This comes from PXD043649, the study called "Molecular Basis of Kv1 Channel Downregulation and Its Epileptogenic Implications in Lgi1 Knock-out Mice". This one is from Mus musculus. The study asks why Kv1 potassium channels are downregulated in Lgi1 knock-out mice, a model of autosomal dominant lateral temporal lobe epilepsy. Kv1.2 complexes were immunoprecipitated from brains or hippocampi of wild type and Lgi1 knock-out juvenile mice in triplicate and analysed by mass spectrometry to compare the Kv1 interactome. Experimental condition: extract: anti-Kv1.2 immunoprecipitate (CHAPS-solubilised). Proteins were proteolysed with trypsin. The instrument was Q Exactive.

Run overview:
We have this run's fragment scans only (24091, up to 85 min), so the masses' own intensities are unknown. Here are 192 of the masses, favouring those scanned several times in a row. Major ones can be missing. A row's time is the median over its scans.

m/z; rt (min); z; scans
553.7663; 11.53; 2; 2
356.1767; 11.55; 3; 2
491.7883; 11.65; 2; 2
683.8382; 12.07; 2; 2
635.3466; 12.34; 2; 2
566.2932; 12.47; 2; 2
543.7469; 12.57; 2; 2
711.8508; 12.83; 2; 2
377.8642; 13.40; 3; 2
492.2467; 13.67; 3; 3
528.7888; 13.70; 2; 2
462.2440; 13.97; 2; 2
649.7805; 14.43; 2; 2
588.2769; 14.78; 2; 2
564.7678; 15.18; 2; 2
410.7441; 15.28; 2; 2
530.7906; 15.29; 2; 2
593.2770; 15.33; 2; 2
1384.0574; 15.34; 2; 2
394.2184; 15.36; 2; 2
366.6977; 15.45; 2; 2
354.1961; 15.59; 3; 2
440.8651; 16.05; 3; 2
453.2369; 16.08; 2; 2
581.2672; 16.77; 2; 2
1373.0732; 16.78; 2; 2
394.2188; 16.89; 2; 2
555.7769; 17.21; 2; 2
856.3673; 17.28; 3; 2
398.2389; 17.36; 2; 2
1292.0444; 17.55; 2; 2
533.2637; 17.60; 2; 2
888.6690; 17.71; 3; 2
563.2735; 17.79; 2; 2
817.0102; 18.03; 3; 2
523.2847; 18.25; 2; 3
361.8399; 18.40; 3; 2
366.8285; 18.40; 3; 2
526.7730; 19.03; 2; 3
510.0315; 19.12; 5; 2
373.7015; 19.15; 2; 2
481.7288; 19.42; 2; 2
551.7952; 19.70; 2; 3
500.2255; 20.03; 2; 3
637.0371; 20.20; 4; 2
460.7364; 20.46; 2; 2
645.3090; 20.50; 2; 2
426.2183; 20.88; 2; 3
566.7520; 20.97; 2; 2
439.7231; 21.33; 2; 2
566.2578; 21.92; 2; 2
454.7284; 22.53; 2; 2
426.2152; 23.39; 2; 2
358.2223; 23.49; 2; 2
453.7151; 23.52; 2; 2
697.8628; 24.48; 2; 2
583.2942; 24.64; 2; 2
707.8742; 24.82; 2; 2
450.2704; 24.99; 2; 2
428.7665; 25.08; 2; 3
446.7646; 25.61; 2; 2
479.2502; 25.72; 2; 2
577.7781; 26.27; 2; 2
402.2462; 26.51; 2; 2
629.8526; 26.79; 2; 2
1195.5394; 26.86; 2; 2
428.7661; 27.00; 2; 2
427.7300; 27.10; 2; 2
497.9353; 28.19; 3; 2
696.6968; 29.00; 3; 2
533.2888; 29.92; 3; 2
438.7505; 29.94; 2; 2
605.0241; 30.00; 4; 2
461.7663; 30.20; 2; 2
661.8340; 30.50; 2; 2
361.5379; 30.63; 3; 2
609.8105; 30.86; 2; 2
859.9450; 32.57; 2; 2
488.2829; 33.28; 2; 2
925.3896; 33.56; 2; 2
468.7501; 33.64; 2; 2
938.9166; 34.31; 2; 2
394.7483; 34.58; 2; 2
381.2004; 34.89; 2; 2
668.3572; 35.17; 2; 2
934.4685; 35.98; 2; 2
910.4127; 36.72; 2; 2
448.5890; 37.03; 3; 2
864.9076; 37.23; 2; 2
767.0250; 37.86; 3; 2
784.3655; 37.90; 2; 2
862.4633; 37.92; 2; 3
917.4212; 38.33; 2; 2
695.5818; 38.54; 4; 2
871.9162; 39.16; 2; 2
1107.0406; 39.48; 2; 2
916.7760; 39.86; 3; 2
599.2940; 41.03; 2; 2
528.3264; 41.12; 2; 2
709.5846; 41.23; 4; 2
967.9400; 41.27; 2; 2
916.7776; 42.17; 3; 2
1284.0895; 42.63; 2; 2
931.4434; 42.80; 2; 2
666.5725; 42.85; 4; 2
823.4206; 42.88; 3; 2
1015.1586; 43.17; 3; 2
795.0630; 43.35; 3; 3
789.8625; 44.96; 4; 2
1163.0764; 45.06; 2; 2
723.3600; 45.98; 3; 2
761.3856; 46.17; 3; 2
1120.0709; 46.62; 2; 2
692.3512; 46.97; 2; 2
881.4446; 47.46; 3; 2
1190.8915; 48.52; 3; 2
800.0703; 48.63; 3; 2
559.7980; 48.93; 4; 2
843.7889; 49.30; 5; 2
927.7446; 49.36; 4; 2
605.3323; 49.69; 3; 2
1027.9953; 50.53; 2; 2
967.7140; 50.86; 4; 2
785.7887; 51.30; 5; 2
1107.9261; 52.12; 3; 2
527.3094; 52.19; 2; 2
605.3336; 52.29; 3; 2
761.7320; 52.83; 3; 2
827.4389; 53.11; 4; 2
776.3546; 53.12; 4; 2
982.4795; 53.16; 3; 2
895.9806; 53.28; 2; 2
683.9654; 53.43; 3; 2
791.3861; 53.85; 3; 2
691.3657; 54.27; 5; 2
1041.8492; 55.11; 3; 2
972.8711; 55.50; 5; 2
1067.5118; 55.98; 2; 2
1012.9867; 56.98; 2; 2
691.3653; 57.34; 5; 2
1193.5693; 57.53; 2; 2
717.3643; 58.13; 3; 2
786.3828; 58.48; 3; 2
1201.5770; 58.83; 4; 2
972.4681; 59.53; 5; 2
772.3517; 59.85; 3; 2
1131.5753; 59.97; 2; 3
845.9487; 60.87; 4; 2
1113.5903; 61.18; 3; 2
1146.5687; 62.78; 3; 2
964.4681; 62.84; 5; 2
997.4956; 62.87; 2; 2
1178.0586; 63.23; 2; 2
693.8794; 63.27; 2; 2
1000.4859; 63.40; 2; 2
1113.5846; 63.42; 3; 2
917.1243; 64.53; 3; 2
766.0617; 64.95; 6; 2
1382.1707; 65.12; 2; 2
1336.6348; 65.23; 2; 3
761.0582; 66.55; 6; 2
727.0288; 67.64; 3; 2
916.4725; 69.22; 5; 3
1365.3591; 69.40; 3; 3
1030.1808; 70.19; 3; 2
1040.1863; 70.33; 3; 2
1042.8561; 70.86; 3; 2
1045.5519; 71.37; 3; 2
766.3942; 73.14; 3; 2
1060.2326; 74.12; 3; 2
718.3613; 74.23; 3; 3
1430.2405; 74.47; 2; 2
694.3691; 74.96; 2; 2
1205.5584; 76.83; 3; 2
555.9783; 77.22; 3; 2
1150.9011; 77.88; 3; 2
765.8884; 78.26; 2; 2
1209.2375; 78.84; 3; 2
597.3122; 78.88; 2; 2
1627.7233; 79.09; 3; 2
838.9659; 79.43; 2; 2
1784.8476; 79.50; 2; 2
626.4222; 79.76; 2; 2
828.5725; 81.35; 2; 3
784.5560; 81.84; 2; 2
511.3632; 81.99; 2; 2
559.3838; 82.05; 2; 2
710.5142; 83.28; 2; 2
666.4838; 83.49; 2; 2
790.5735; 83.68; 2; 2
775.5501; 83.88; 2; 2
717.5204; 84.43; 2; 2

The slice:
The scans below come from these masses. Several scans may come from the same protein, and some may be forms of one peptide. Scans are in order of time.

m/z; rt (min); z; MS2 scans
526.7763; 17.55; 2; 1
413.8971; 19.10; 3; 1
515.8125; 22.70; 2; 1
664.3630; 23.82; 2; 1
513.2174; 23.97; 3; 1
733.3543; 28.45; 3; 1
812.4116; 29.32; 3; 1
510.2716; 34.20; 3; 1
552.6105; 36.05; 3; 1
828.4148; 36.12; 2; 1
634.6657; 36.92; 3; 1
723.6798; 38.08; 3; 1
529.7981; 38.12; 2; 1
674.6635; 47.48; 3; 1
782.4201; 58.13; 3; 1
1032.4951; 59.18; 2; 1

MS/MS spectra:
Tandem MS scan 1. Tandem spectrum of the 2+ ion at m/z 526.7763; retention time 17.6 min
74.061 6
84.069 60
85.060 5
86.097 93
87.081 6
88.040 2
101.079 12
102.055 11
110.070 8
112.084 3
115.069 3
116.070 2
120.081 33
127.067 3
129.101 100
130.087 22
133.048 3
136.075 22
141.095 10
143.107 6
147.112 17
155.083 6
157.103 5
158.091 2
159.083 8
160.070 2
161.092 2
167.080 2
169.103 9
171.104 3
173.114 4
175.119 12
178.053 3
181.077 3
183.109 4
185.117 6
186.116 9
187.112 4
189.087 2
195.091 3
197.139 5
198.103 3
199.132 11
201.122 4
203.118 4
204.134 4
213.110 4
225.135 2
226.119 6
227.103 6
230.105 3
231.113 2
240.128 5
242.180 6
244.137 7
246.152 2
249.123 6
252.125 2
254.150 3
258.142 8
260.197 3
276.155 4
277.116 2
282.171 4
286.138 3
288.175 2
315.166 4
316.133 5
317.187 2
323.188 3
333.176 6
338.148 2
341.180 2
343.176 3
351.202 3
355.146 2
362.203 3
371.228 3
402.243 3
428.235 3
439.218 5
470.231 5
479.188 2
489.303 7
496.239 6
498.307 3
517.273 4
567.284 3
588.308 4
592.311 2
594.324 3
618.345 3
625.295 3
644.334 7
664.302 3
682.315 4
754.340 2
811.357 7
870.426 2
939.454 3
Fragment ions: 147.112 y1 +K, 276.155 y2 +E, 439.218 y3 +Y, 625.295 y4 +W, 682.315 y5 +G, 811.357 y6 +E, 371.228 b3 +KIE, 129.101 y1-H2O, 130.087 y1-NH3, 258.142 y2-H2O, 664.302 y5-H2O, 479.188 internal-WYE, 86.097 imm L/I, 102.055 imm E, 136.075 imm Y
Hits:
* KIEGWYEK (95%)
From: Keratin, type I cytoskeletal 26 (Krt26, Q3TRJ4) (or a close relative), a common contaminant

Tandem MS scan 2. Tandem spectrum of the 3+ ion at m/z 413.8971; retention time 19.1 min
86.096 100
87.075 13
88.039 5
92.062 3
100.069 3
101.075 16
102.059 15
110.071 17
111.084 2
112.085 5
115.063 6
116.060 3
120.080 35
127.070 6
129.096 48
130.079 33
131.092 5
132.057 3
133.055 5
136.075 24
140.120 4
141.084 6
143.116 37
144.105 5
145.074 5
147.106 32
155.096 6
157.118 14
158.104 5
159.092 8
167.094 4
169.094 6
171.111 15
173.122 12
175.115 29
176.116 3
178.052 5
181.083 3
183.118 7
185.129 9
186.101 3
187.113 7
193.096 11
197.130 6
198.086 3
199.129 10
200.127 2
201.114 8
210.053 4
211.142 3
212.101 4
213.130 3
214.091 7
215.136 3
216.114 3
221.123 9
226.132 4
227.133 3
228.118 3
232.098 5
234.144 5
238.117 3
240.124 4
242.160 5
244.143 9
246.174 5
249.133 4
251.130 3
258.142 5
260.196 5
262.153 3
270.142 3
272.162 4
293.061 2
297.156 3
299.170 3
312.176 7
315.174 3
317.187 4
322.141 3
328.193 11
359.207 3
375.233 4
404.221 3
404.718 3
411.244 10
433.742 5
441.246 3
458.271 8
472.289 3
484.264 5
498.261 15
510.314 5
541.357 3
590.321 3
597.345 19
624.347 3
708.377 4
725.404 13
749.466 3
Fragment ions: 312.176 y2 +HR, 411.244 y3 +V, 510.314 y4 +V, 597.345 y5 +S, 725.404 y6 +Q, 171.111 b2 +VA, 258.142 b3 +S, 708.377 y6-NH3, 143.116 a2, 299.170 internal-GLQ, 86.096 imm L/I, 110.071 imm H, 112.085 imm R-NH3
Hits:
* VASSGLQSVVHR (99%)
From: Casein kinase I isoform delta (Csnk1d, Q9DC28)

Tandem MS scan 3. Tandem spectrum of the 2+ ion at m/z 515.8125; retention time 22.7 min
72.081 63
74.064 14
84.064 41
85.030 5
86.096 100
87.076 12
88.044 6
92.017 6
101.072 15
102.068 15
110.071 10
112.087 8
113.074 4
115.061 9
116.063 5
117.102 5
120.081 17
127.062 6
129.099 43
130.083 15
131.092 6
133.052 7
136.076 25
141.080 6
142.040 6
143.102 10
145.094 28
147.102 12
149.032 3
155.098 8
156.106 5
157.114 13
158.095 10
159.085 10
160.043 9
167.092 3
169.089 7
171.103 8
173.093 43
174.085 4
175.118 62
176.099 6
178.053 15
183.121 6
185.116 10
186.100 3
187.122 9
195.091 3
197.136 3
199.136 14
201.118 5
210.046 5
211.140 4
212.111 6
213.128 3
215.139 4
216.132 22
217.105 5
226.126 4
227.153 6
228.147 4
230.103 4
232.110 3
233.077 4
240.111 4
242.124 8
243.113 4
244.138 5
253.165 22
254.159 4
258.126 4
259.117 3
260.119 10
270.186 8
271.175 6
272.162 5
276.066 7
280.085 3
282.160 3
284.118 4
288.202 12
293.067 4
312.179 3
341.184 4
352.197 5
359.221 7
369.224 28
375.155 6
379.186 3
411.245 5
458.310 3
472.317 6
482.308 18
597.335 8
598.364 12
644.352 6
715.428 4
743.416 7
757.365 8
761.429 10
Fragment ions: none
Hits: no peptide assigned

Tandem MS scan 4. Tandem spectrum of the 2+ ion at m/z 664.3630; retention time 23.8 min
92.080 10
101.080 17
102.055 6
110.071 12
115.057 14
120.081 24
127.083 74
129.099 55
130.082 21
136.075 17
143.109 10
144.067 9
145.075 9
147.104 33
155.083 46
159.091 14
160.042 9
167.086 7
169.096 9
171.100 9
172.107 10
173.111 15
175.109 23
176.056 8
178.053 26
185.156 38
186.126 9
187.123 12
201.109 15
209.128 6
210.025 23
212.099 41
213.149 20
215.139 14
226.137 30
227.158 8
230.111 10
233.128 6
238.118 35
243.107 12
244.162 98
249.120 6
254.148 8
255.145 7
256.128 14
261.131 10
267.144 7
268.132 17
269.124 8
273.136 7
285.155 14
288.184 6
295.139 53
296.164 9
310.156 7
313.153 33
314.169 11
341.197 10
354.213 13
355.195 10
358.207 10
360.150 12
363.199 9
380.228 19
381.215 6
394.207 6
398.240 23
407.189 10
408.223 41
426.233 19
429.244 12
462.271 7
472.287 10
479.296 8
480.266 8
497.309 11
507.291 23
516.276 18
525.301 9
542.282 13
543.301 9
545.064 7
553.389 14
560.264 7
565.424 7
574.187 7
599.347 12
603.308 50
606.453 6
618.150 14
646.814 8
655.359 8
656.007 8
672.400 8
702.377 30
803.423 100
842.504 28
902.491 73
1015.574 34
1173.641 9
Fragment ions: none
Hits: no reliable match

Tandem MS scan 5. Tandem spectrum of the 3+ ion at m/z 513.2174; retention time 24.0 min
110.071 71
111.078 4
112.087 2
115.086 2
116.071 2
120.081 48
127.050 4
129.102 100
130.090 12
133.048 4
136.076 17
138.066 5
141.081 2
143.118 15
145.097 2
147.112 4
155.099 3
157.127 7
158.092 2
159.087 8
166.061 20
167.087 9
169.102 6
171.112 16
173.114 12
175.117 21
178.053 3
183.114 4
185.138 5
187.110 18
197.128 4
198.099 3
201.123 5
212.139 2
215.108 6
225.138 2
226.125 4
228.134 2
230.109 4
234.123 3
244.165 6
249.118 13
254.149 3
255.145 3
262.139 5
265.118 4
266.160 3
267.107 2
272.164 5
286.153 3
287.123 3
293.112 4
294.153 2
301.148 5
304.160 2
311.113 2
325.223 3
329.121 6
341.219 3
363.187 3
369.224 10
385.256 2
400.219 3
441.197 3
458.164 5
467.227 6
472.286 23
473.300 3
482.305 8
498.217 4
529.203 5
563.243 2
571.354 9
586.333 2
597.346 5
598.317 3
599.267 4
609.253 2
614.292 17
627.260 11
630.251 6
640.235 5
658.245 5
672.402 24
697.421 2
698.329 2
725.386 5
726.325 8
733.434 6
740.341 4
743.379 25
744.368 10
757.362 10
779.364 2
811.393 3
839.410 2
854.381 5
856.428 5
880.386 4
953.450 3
Fragment ions: 175.117 y1 +R, 304.160 y2 +E, 467.227 y3 +Y, 614.292 y4 +F, 880.386 y6 +HE, 166.061 b1 +[Formyl]-H, 329.121 b2 +Y, 458.164 b3 +E, 529.203 b4 +A, 658.245 b5 +E, 158.092 y1-NH3, 286.153 y2-H2O, 311.113 b2-H2O, 640.235 b5-H2O, 138.066 a1, 630.251 a5, 110.071 imm H, 112.087 imm R-NH3, 120.081 imm F, 136.076 imm Y
Hits:
* [Formyl]-HYEAEHEFYER (85%)
From: EPM2A-interacting protein 1 (Epm2aip1, Q8VEH5)

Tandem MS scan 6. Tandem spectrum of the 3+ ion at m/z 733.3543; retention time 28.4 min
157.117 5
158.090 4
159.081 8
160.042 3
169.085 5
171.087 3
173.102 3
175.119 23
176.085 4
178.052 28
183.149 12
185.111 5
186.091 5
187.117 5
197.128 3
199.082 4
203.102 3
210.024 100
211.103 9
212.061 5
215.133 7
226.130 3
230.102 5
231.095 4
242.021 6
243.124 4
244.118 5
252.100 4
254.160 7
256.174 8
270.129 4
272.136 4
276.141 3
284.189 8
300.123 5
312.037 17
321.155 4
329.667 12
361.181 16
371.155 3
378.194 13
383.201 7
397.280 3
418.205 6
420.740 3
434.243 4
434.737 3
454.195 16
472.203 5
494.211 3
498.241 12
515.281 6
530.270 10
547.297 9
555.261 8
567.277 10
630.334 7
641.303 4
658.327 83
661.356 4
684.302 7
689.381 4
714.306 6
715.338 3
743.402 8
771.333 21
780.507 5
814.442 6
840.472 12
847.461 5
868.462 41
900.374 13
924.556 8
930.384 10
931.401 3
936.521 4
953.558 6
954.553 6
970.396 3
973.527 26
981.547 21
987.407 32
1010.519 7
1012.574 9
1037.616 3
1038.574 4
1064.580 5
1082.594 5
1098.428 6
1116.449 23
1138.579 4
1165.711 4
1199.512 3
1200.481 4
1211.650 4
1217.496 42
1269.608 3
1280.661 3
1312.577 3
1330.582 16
Fragment ions: 175.119 y1 +R, 361.181 y3 +GE, 498.241 y4 +H, 684.302 y5 +E[Carbamidomethyl], 771.333 y6 +S, 900.374 y7 +E, 987.407 y8 +S, 494.211 y8++, 1116.449 y9 +E, 1217.496 y10 +T, 1330.582 y11 +L, 254.160 b2 +RP, 383.201 b3 +E, 530.270 b4 +F, 658.327 b5 +Q, 329.667 b5++, 378.194 b6++ +P, 868.462 b7 +L, 434.737 b7++, 981.547 b8 +L, 1082.594 b9 +T, 158.090 y1-NH3, 1200.481 y10-NH3, 1312.577 y11-H2O, 641.303 b5-NH3, 321.155 b5-NH3++, 1064.580 b9-H2O, 1280.661 b11-H2O, 630.334 a5, 840.472 a7, 953.558 a8, 203.102 internal-TE-CO, 231.095 internal-TE
Hits:
* RPEFQPLLTESESE[Carbamidomethyl]HGER (35%)
* RPEFQPLLTESESEHGE[Carbamidomethyl]R (30%)
* RPEFQPLLTESESEH[Carbamidomethyl]GER (20%)
The doubt is over which residue is modified.
From: EPM2A-interacting protein 1 (Epm2aip1, Q8VEH5)

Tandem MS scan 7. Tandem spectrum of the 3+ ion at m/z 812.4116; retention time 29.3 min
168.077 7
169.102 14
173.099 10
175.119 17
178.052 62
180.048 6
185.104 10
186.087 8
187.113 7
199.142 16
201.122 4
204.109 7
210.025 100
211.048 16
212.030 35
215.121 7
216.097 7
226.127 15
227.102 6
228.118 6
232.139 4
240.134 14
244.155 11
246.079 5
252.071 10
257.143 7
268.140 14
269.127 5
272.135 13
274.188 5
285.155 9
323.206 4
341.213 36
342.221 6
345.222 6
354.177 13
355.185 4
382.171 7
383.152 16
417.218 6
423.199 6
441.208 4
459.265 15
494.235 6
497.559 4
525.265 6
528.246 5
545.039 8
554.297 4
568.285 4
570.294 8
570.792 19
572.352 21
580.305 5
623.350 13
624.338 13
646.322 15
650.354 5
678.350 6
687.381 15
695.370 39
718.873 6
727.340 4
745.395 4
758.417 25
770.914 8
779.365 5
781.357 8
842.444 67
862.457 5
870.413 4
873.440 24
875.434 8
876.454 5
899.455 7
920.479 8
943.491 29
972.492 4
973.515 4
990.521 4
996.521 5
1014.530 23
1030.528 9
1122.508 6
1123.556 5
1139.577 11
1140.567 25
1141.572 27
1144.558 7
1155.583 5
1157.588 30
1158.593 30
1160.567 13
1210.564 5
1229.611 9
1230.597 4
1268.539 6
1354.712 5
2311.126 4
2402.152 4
Fragment ions: 175.119 y1 +R, 232.139 y2 +G, 417.218 y4 +GQ, 646.322 y6 +TQ, 745.395 y7 +V, 842.444 y8 +P, 943.491 y9 +T, 1014.530 y10 +A, 1229.611 y12 +SQ, 624.338 b6, 695.370 b7 +A, 920.479 b9 +PQ, 528.246 y5-NH3, 996.521 y10-H2O, 1030.528 b10-H2O, 240.134 internal-AAP, 354.177 internal-PQQ, 441.208 internal-PQQS, 525.265 internal-PSPTAA
Hits:
* [Carbamidomethyl]-LPSPTAAPQQSASQATPVTQGQGR (70%)
From: Synapsin-1 (Syn1, O88935), if the peptide is right

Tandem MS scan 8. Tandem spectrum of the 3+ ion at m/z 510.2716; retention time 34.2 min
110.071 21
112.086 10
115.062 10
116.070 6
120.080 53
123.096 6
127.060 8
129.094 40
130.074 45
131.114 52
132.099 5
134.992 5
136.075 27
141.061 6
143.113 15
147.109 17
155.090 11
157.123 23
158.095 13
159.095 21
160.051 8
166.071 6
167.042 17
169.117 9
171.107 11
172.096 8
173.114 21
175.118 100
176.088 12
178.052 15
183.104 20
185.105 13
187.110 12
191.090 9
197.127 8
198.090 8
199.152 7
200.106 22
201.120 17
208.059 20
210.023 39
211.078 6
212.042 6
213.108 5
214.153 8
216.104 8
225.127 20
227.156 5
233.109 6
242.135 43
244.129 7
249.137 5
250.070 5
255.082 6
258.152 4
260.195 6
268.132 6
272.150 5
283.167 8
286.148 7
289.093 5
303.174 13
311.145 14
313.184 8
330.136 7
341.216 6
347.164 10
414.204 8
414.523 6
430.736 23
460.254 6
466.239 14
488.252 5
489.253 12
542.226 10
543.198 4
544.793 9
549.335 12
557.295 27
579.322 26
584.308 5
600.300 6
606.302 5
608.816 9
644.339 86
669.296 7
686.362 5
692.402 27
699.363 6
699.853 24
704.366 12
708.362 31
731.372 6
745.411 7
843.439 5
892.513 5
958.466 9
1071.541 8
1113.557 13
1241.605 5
Fragment ions: 175.118 y1 +R, 347.164 y3 +GD, 460.254 y4 +I, 557.295 y5 +P, 704.366 y6 +F, 430.736 y7++ +R, 488.252 y8++ +D, 544.793 y9++ +I, 608.816 y10++ +Q, 644.339 y11++ +A, 708.362 y12++ +Q, 313.184 b3 +IQA, 330.136 y3-NH3, 686.362 y6-H2O, 843.439 y7-NH3, 958.466 y8-NH3, 1071.541 y9-NH3, 600.300 y10-NH3++, 699.363 y12-H2O++, 699.853 y12-NH3++, 214.153 a2, 112.086 imm R-NH3, 120.080 imm F
Hits:
* IQAQIDRFPIGDR (90%)
From: Ran-binding protein 9 (Ranbp9, P69566)

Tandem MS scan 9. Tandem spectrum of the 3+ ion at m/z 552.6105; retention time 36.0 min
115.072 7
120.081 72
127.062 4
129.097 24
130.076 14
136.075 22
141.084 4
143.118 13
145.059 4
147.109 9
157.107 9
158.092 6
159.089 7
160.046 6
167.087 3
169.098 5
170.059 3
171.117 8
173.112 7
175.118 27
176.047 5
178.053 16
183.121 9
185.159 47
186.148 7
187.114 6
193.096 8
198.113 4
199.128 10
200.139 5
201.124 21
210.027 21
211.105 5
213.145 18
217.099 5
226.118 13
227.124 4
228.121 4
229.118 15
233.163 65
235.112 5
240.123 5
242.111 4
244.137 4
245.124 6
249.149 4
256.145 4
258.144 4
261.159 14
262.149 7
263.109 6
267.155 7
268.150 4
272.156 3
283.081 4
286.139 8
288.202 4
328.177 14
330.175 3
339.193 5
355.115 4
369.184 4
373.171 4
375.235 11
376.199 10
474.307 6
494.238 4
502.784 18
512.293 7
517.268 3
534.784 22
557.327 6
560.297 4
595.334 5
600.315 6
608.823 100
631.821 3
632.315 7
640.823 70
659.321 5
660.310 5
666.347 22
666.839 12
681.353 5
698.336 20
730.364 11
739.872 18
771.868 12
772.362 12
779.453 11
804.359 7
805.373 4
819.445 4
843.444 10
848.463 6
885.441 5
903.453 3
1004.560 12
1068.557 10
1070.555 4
Fragment ions: 175.118 y1 +R, 262.149 y2 +S, 375.235 y3 +I, 474.307 y4 +V, 1068.557 y8, 534.784 y8++, 640.823 y10++ +PD, 698.336 y11++ +D, 771.868 y12++ +F, 261.159 b2 +IF, 157.107 y1-H2O, 158.092 y1-NH3, 244.137 y2-H2O, 245.124 y2-NH3, 848.463 y7-CH4SO, 1004.560 y8-CH4SO, 502.784 y8-CH4SO++, 608.823 y10-CH4SO++, 631.821 y10-H2O++, 632.315 y10-NH3++, 739.872 y12-CH4SO++, 233.163 a2, 369.184 internal-PDR, 660.310 internal-PDRYQ, 120.081 imm F, 136.075 imm Y
Hits:
* IFDPDRYQM[Oxidation]VISR (99%)
From: EPM2A-interacting protein 1 (Epm2aip1, Q8VEH5)

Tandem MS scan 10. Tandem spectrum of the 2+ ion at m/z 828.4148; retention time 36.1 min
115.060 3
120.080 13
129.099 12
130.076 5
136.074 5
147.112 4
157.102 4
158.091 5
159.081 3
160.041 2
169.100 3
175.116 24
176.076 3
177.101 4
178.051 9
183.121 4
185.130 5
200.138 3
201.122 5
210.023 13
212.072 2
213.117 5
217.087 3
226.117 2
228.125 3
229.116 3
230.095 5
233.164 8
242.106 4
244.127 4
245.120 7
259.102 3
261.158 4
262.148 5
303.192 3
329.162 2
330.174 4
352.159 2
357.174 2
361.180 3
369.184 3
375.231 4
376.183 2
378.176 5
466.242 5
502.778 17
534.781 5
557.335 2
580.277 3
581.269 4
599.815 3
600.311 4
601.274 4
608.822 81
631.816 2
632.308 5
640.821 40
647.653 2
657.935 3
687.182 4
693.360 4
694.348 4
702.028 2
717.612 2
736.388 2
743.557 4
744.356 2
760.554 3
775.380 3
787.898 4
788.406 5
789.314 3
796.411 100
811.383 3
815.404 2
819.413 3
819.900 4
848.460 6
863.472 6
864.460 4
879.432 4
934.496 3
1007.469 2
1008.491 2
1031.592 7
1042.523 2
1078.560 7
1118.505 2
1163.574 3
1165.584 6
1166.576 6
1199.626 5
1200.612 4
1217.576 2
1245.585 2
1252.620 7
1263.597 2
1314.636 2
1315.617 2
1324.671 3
The same neutral mass as scan 9, in a different charge state and at about the same time. Recurring here: that scan's b2, y1, y2, y3, y8++ and y10++.
Fragment ions: 175.116 y1 +R, 262.148 y2 +S, 375.231 y3 +I, 534.781 y8++, 640.821 y10++ +PD, 261.158 b2 +IF, 376.183 b3 +D, 744.356 b6 +PDR, 158.091 y1-NH3, 245.120 y2-NH3, 557.335 y5-CH4SO, 848.460 y7-CH4SO, 502.778 y8-CH4SO++, 1165.584 y9-H2O, 1263.597 y10-NH3, 608.822 y10-CH4SO++, 631.816 y10-H2O++, 632.308 y10-NH3++, 1217.576 b10-CH4SO, 233.164 a2, 796.411 precursor-CH4SO++, 819.413 precursor-H2O++, 819.900 precursor-NH3++, 369.184 internal-PDR, 120.080 imm F, 136.074 imm Y
Hits:
* IFDPDRYQM[Oxidation]VISR (99%)
From: EPM2A-interacting protein 1 (Epm2aip1, Q8VEH5)

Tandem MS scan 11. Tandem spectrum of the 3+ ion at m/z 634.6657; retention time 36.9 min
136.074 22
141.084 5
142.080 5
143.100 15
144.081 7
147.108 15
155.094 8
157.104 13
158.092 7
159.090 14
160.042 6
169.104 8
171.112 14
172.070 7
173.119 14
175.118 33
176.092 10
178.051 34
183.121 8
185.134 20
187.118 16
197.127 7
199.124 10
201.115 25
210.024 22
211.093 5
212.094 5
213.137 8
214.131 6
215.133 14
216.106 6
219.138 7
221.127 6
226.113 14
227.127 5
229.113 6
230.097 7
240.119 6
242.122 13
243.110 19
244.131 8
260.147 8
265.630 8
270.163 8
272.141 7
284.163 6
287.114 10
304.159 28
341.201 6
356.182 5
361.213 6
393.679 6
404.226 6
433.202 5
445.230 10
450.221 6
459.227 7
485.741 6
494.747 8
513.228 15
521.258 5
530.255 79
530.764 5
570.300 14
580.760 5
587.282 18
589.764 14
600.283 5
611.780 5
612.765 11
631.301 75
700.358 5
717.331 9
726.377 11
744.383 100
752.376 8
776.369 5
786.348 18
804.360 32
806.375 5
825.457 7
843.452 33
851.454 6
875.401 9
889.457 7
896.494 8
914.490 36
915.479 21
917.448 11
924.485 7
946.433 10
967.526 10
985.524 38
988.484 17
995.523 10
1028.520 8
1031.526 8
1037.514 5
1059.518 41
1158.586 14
Fragment ions: 175.118 y1 +R, 304.159 y2 +E, 433.202 y3 +E, 530.255 y4 +P, 265.630 y4++, 631.301 y5 +T, 744.383 y6 +L, 843.452 y7 +V, 914.490 y8 +A, 985.524 y9 +A, 570.300 b5, 717.331 b6 +M[Oxidation], 804.360 b7 +S, 917.448 b8 +L, 459.227 b8++, 988.484 b9 +A, 494.747 b9++, 1059.518 b10 +A, 1158.586 b11 +V, 158.092 y1-NH3, 513.228 y4-NH3, 726.377 y6-H2O, 786.348 b7-H2O, 393.679 b7-H2O++, 450.221 b8-H2O++, 924.485 b9-CH4SO, 485.741 b9-H2O++, 995.523 b10-CH4SO, 521.258 b10-H2O++, 776.369 a7, 889.457 a8, 1031.526 a10, 171.112 internal-AV
Hits:
* LRQGDM[Oxidation]SLAAVLTPEER (99%)
From: EPM2A-interacting protein 1 (Epm2aip1, Q8VEH5)

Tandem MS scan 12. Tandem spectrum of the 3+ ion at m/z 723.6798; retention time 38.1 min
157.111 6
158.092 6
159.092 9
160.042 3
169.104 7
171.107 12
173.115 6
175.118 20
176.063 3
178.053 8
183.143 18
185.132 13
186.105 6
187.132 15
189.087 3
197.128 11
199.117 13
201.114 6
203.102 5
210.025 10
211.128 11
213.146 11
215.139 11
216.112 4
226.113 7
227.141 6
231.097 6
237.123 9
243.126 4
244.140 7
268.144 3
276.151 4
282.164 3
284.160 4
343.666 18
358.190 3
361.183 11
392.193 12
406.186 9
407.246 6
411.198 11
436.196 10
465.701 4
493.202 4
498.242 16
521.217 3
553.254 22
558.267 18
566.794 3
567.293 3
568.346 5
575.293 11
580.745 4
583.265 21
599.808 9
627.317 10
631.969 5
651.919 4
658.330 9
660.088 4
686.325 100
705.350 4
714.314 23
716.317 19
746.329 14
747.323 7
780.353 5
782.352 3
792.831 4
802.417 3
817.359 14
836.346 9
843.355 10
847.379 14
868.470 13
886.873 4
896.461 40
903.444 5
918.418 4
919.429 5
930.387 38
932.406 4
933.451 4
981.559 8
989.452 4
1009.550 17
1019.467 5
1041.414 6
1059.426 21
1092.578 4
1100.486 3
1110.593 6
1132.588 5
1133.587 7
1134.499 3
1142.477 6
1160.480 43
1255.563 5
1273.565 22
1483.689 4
Fragment ions: 175.118 y1 +R, 361.183 y3 +GE, 498.242 y4 +H, 714.314 y6 +SE, 843.355 y7 +E, 930.387 y8 +S, 465.701 y8++, 1059.426 y9 +E, 1160.480 y10 +T, 580.745 y10++, 1273.565 y11 +L, 1483.689 y13 +PL, 411.198 b3 +[Formyl]-RPE, 558.267 b4 +F, 686.325 b5 +Q, 343.666 b5++, 392.193 b6++ +P, 896.461 b7 +L, 1009.550 b8 +L, 1110.593 b9 +T, 158.092 y1-NH3, 1041.414 y9-H2O, 521.217 y9-H2O++, 1142.477 y10-H2O, 1255.563 y11-H2O, 1092.578 b9-H2O, 989.452 b17-NH3++, 157.111 a1, 658.330 a5, 868.470 a7, 197.128 internal-LT-H2O, 203.102 internal-TE-CO, 215.139 internal-LT, 231.097 internal-TE
Hits:
* [Formyl]-RPEFQPLLTESESEHGER (80%)
From: EPM2A-interacting protein 1 (Epm2aip1, Q8VEH5), if the peptide is right

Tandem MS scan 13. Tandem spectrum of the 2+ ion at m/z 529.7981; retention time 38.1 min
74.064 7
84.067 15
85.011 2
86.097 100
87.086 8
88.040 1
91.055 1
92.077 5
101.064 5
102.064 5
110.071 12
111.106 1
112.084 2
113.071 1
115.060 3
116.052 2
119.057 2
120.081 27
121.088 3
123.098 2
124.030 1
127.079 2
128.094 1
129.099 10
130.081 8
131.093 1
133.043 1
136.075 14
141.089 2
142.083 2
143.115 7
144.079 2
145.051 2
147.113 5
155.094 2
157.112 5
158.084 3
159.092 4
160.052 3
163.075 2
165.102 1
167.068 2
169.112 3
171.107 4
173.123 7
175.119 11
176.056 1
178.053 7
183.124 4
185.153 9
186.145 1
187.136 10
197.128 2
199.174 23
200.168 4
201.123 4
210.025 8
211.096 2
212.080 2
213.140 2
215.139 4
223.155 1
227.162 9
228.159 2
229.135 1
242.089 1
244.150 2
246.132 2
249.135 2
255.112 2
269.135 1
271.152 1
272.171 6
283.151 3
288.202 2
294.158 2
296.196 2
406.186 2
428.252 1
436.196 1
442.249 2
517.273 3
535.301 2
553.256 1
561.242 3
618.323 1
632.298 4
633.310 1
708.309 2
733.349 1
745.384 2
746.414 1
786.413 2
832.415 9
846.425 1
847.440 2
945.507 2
Fragment ions: 175.119 y1 +R, 288.202 y2 +L, 517.273 y4 +S[Formyl]N, 632.298 y5 +D, 745.384 y6 +I, 832.415 y7 +S, 945.507 y8 +L, 296.196 b3-H2O, 86.097 imm L/I, 88.040 imm D
Hits:
* ILSIDS[Formyl]NLR (75%)
From: EPM2A-interacting protein 1 (Epm2aip1, Q8VEH5), if the peptide is right

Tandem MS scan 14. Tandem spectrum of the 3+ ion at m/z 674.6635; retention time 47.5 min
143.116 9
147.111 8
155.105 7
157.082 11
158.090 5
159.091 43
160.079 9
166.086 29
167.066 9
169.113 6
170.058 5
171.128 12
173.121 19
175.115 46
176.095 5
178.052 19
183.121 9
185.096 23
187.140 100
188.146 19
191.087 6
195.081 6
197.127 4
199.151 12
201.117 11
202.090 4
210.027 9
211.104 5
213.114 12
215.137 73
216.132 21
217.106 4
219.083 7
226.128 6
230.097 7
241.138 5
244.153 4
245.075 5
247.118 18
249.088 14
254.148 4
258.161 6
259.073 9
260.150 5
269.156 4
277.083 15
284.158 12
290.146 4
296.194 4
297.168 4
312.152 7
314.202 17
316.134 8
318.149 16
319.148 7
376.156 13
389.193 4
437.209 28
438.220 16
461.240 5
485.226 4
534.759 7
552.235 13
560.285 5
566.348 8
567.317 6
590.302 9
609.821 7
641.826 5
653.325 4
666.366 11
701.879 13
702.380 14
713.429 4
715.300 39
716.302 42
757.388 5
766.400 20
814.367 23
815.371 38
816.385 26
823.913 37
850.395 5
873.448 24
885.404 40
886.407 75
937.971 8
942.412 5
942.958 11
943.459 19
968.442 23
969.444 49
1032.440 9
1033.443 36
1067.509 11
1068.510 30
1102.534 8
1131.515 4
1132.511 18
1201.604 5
Fragment ions: 590.302 y4, 560.285 y8++, 609.821 y9++ +V, 666.366 y10++ +L, 701.879 y11++ +A, 766.400 y12++ +E, 823.913 y13++ +D, 873.448 y14++ +V, 937.971 y15++ +E, 277.083 b2 +M[Oxidation]E, 376.156 b3 +V, 158.090 y1-NH3, 1102.534 y8-NH3, 1201.604 y9-NH3, 757.388 y12-H2O++, 259.073 b2-H2O, 312.152 b3-CH4SO, 885.404 b8-H2O, 249.088 a2, 653.325 precursor-CH4SO+++, 159.091 imm W, 702.380 y11++ M+1
Hits:
* M[Oxidation]EVDEALVFRPEWTQR (99%)
From: EPM2A-interacting protein 1 (Epm2aip1, Q8VEH5)
Likely also present: TLVM[Oxidation]AVYDFDR, 2+, precursor 673.33. Ions: 215.137 b2, 290.146 y2, 437.209 y3, 461.240 b4, 552.235 y4, 715.300 y5, 814.367 y6, 1032.440 y8, 1131.515 y9

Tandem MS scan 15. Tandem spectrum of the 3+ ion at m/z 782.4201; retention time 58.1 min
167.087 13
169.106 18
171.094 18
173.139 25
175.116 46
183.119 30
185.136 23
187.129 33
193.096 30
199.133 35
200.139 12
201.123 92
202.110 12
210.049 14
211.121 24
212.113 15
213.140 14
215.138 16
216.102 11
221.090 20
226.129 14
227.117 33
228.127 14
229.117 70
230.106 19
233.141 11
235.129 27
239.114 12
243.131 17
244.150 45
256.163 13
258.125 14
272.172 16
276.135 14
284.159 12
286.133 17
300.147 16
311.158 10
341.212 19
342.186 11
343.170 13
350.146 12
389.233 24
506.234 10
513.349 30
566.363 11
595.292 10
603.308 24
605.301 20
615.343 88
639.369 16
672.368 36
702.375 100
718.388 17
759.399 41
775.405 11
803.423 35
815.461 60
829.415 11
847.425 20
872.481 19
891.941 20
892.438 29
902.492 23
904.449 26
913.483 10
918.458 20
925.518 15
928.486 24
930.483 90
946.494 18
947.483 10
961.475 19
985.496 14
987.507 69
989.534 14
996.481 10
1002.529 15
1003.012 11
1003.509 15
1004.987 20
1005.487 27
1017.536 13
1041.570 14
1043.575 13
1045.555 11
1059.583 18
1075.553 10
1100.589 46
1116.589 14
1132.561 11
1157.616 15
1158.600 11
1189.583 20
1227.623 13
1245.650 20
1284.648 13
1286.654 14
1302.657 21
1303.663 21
Fragment ions: 175.116 y1 +R, 615.343 y5, 702.375 y6 +S, 815.461 y7 +L, 930.483 y8 +D, 1043.575 y9 +I, 1100.589 y10 +G, 1286.654 y11 +E[Carbamidomethyl], 1002.529 y18++, 229.117 b2 +EV, 847.425 b8, 946.494 b9 +V, 1059.583 b10 +L, 1245.650 b11 +E[Carbamidomethyl], 1302.657 b12 +G, 829.415 b8-H2O, 928.486 b9-H2O, 1041.570 b10-H2O, 1227.623 b11-H2O, 1284.648 b12-H2O, 201.123 a2, 256.163 internal-VGV, 350.146 internal-PDH, 506.234 internal-PDHVG, 605.301 internal-PDHVGV, 1303.663 b12 M+1
Hits:
* EVLPDHVGVLE[Carbamidomethyl]GIDLSPEITR (70%)
From: EPM2A-interacting protein 1 (Epm2aip1, Q8VEH5), if the peptide is right

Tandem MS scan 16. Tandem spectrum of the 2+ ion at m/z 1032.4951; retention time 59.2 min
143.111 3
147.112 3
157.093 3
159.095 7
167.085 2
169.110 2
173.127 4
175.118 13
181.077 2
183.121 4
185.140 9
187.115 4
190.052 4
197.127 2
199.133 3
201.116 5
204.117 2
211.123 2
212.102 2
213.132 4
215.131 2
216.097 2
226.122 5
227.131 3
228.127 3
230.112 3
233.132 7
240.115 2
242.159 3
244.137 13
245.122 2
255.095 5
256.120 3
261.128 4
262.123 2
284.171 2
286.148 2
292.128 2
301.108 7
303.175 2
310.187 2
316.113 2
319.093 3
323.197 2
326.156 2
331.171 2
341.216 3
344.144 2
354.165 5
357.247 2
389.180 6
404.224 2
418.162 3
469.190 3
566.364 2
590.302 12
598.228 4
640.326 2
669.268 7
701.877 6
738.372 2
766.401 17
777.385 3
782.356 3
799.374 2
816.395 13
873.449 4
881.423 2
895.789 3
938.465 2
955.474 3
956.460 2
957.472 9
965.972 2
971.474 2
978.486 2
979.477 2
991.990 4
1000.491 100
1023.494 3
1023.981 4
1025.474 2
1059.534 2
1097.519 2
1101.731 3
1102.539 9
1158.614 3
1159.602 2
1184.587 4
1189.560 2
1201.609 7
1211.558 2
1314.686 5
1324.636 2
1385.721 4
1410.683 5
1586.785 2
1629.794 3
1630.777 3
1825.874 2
Relative to scan 14, this peptide measures about 42.01 Da heavier. The peaks in common include that scan's y4, y11++, y12++ and y14++. Moved by the same mass: that scan's b2 to 319.093, b3 to 418.162.
Fragment ions: 175.118 y1 +R, 303.175 y2 +Q, 404.224 y3 +T, 590.302 y4 +W, 816.395 y6 +PE, 701.877 y11++, 766.401 y12++ +E, 873.449 y14++ +VD, 190.052 b1 +[Acetyl]-M[Oxidation], 319.093 b2 +E, 418.162 b3 +V, 286.148 y2-NH3, 799.374 y6-NH3, 955.474 y7-NH3, 1102.539 y8-NH3, 1201.609 y9-NH3, 1314.686 y10-NH3, 1385.721 y11-NH3, 1629.794 y13-NH3, 255.095 b2-CH4SO, 354.165 b3-CH4SO, 469.190 b4-CH4SO, 598.228 b5-CH4SO, 669.268 b6-CH4SO, 782.356 b7-CH4SO, 881.423 b8-CH4SO, 1184.587 b10-CH4SO, 1410.683 b12-CH4SO, 1825.874 b15-CH4SO, 1000.491 precursor-CH4SO++, 1023.494 precursor-H2O++, 1023.981 precursor-NH3++, 316.113 internal-DEA, 344.144 internal-EVD
Hits:
* [Acetyl]-M[Oxidation]EVDEALVFRPEWTQR (90%)
From: EPM2A-interacting protein 1 (Epm2aip1, Q8VEH5)

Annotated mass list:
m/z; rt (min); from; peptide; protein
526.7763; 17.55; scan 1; KIEGWYEK; Krt26 (or a close relative), a contaminant
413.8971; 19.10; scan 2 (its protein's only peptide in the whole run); VASSGLQSVVHR; Csnk1d (rests on one peptide)
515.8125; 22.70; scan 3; unknown; -
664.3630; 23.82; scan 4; unknown; -
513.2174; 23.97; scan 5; [Formyl]-HYEAEHEFYER; Epm2aip1
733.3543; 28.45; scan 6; RPEFQPLLTESESE[Carbamidomethyl]HGER (site uncertain); Epm2aip1
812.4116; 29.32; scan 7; [Carbamidomethyl]-LPSPTAAPQQSASQATPVTQGQGR (uncertain); Syn1, if the peptide is right
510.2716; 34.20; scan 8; IQAQIDRFPIGDR; Ranbp9
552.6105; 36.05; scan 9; IFDPDRYQM[Oxidation]VISR; Epm2aip1
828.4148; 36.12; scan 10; IFDPDRYQM[Oxidation]VISR; Epm2aip1
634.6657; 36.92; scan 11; LRQGDM[Oxidation]SLAAVLTPEER; Epm2aip1
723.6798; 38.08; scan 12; [Formyl]-RPEFQPLLTESESEHGER (uncertain); Epm2aip1, if the peptide is right
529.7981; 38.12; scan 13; ILSIDS[Formyl]NLR (uncertain); Epm2aip1, if the peptide is right
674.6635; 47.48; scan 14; M[Oxidation]EVDEALVFRPEWTQR; Epm2aip1
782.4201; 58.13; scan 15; EVLPDHVGVLE[Carbamidomethyl]GIDLSPEITR (uncertain); Epm2aip1, if the peptide is right
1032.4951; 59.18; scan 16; [Acetyl]-M[Oxidation]EVDEALVFRPEWTQR; Epm2aip1

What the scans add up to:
- Scans 5, 6, 9, 10, 11, 14 and 16: 5 peptides of EPM2A-interacting protein 1 (Epm2aip1, Q8VEH5). These scans cover residues 10-25, 57-67, 81-97, 316-333 and 455-467 of its 606 residues. Scans 12, 13 and 15 may belong here too.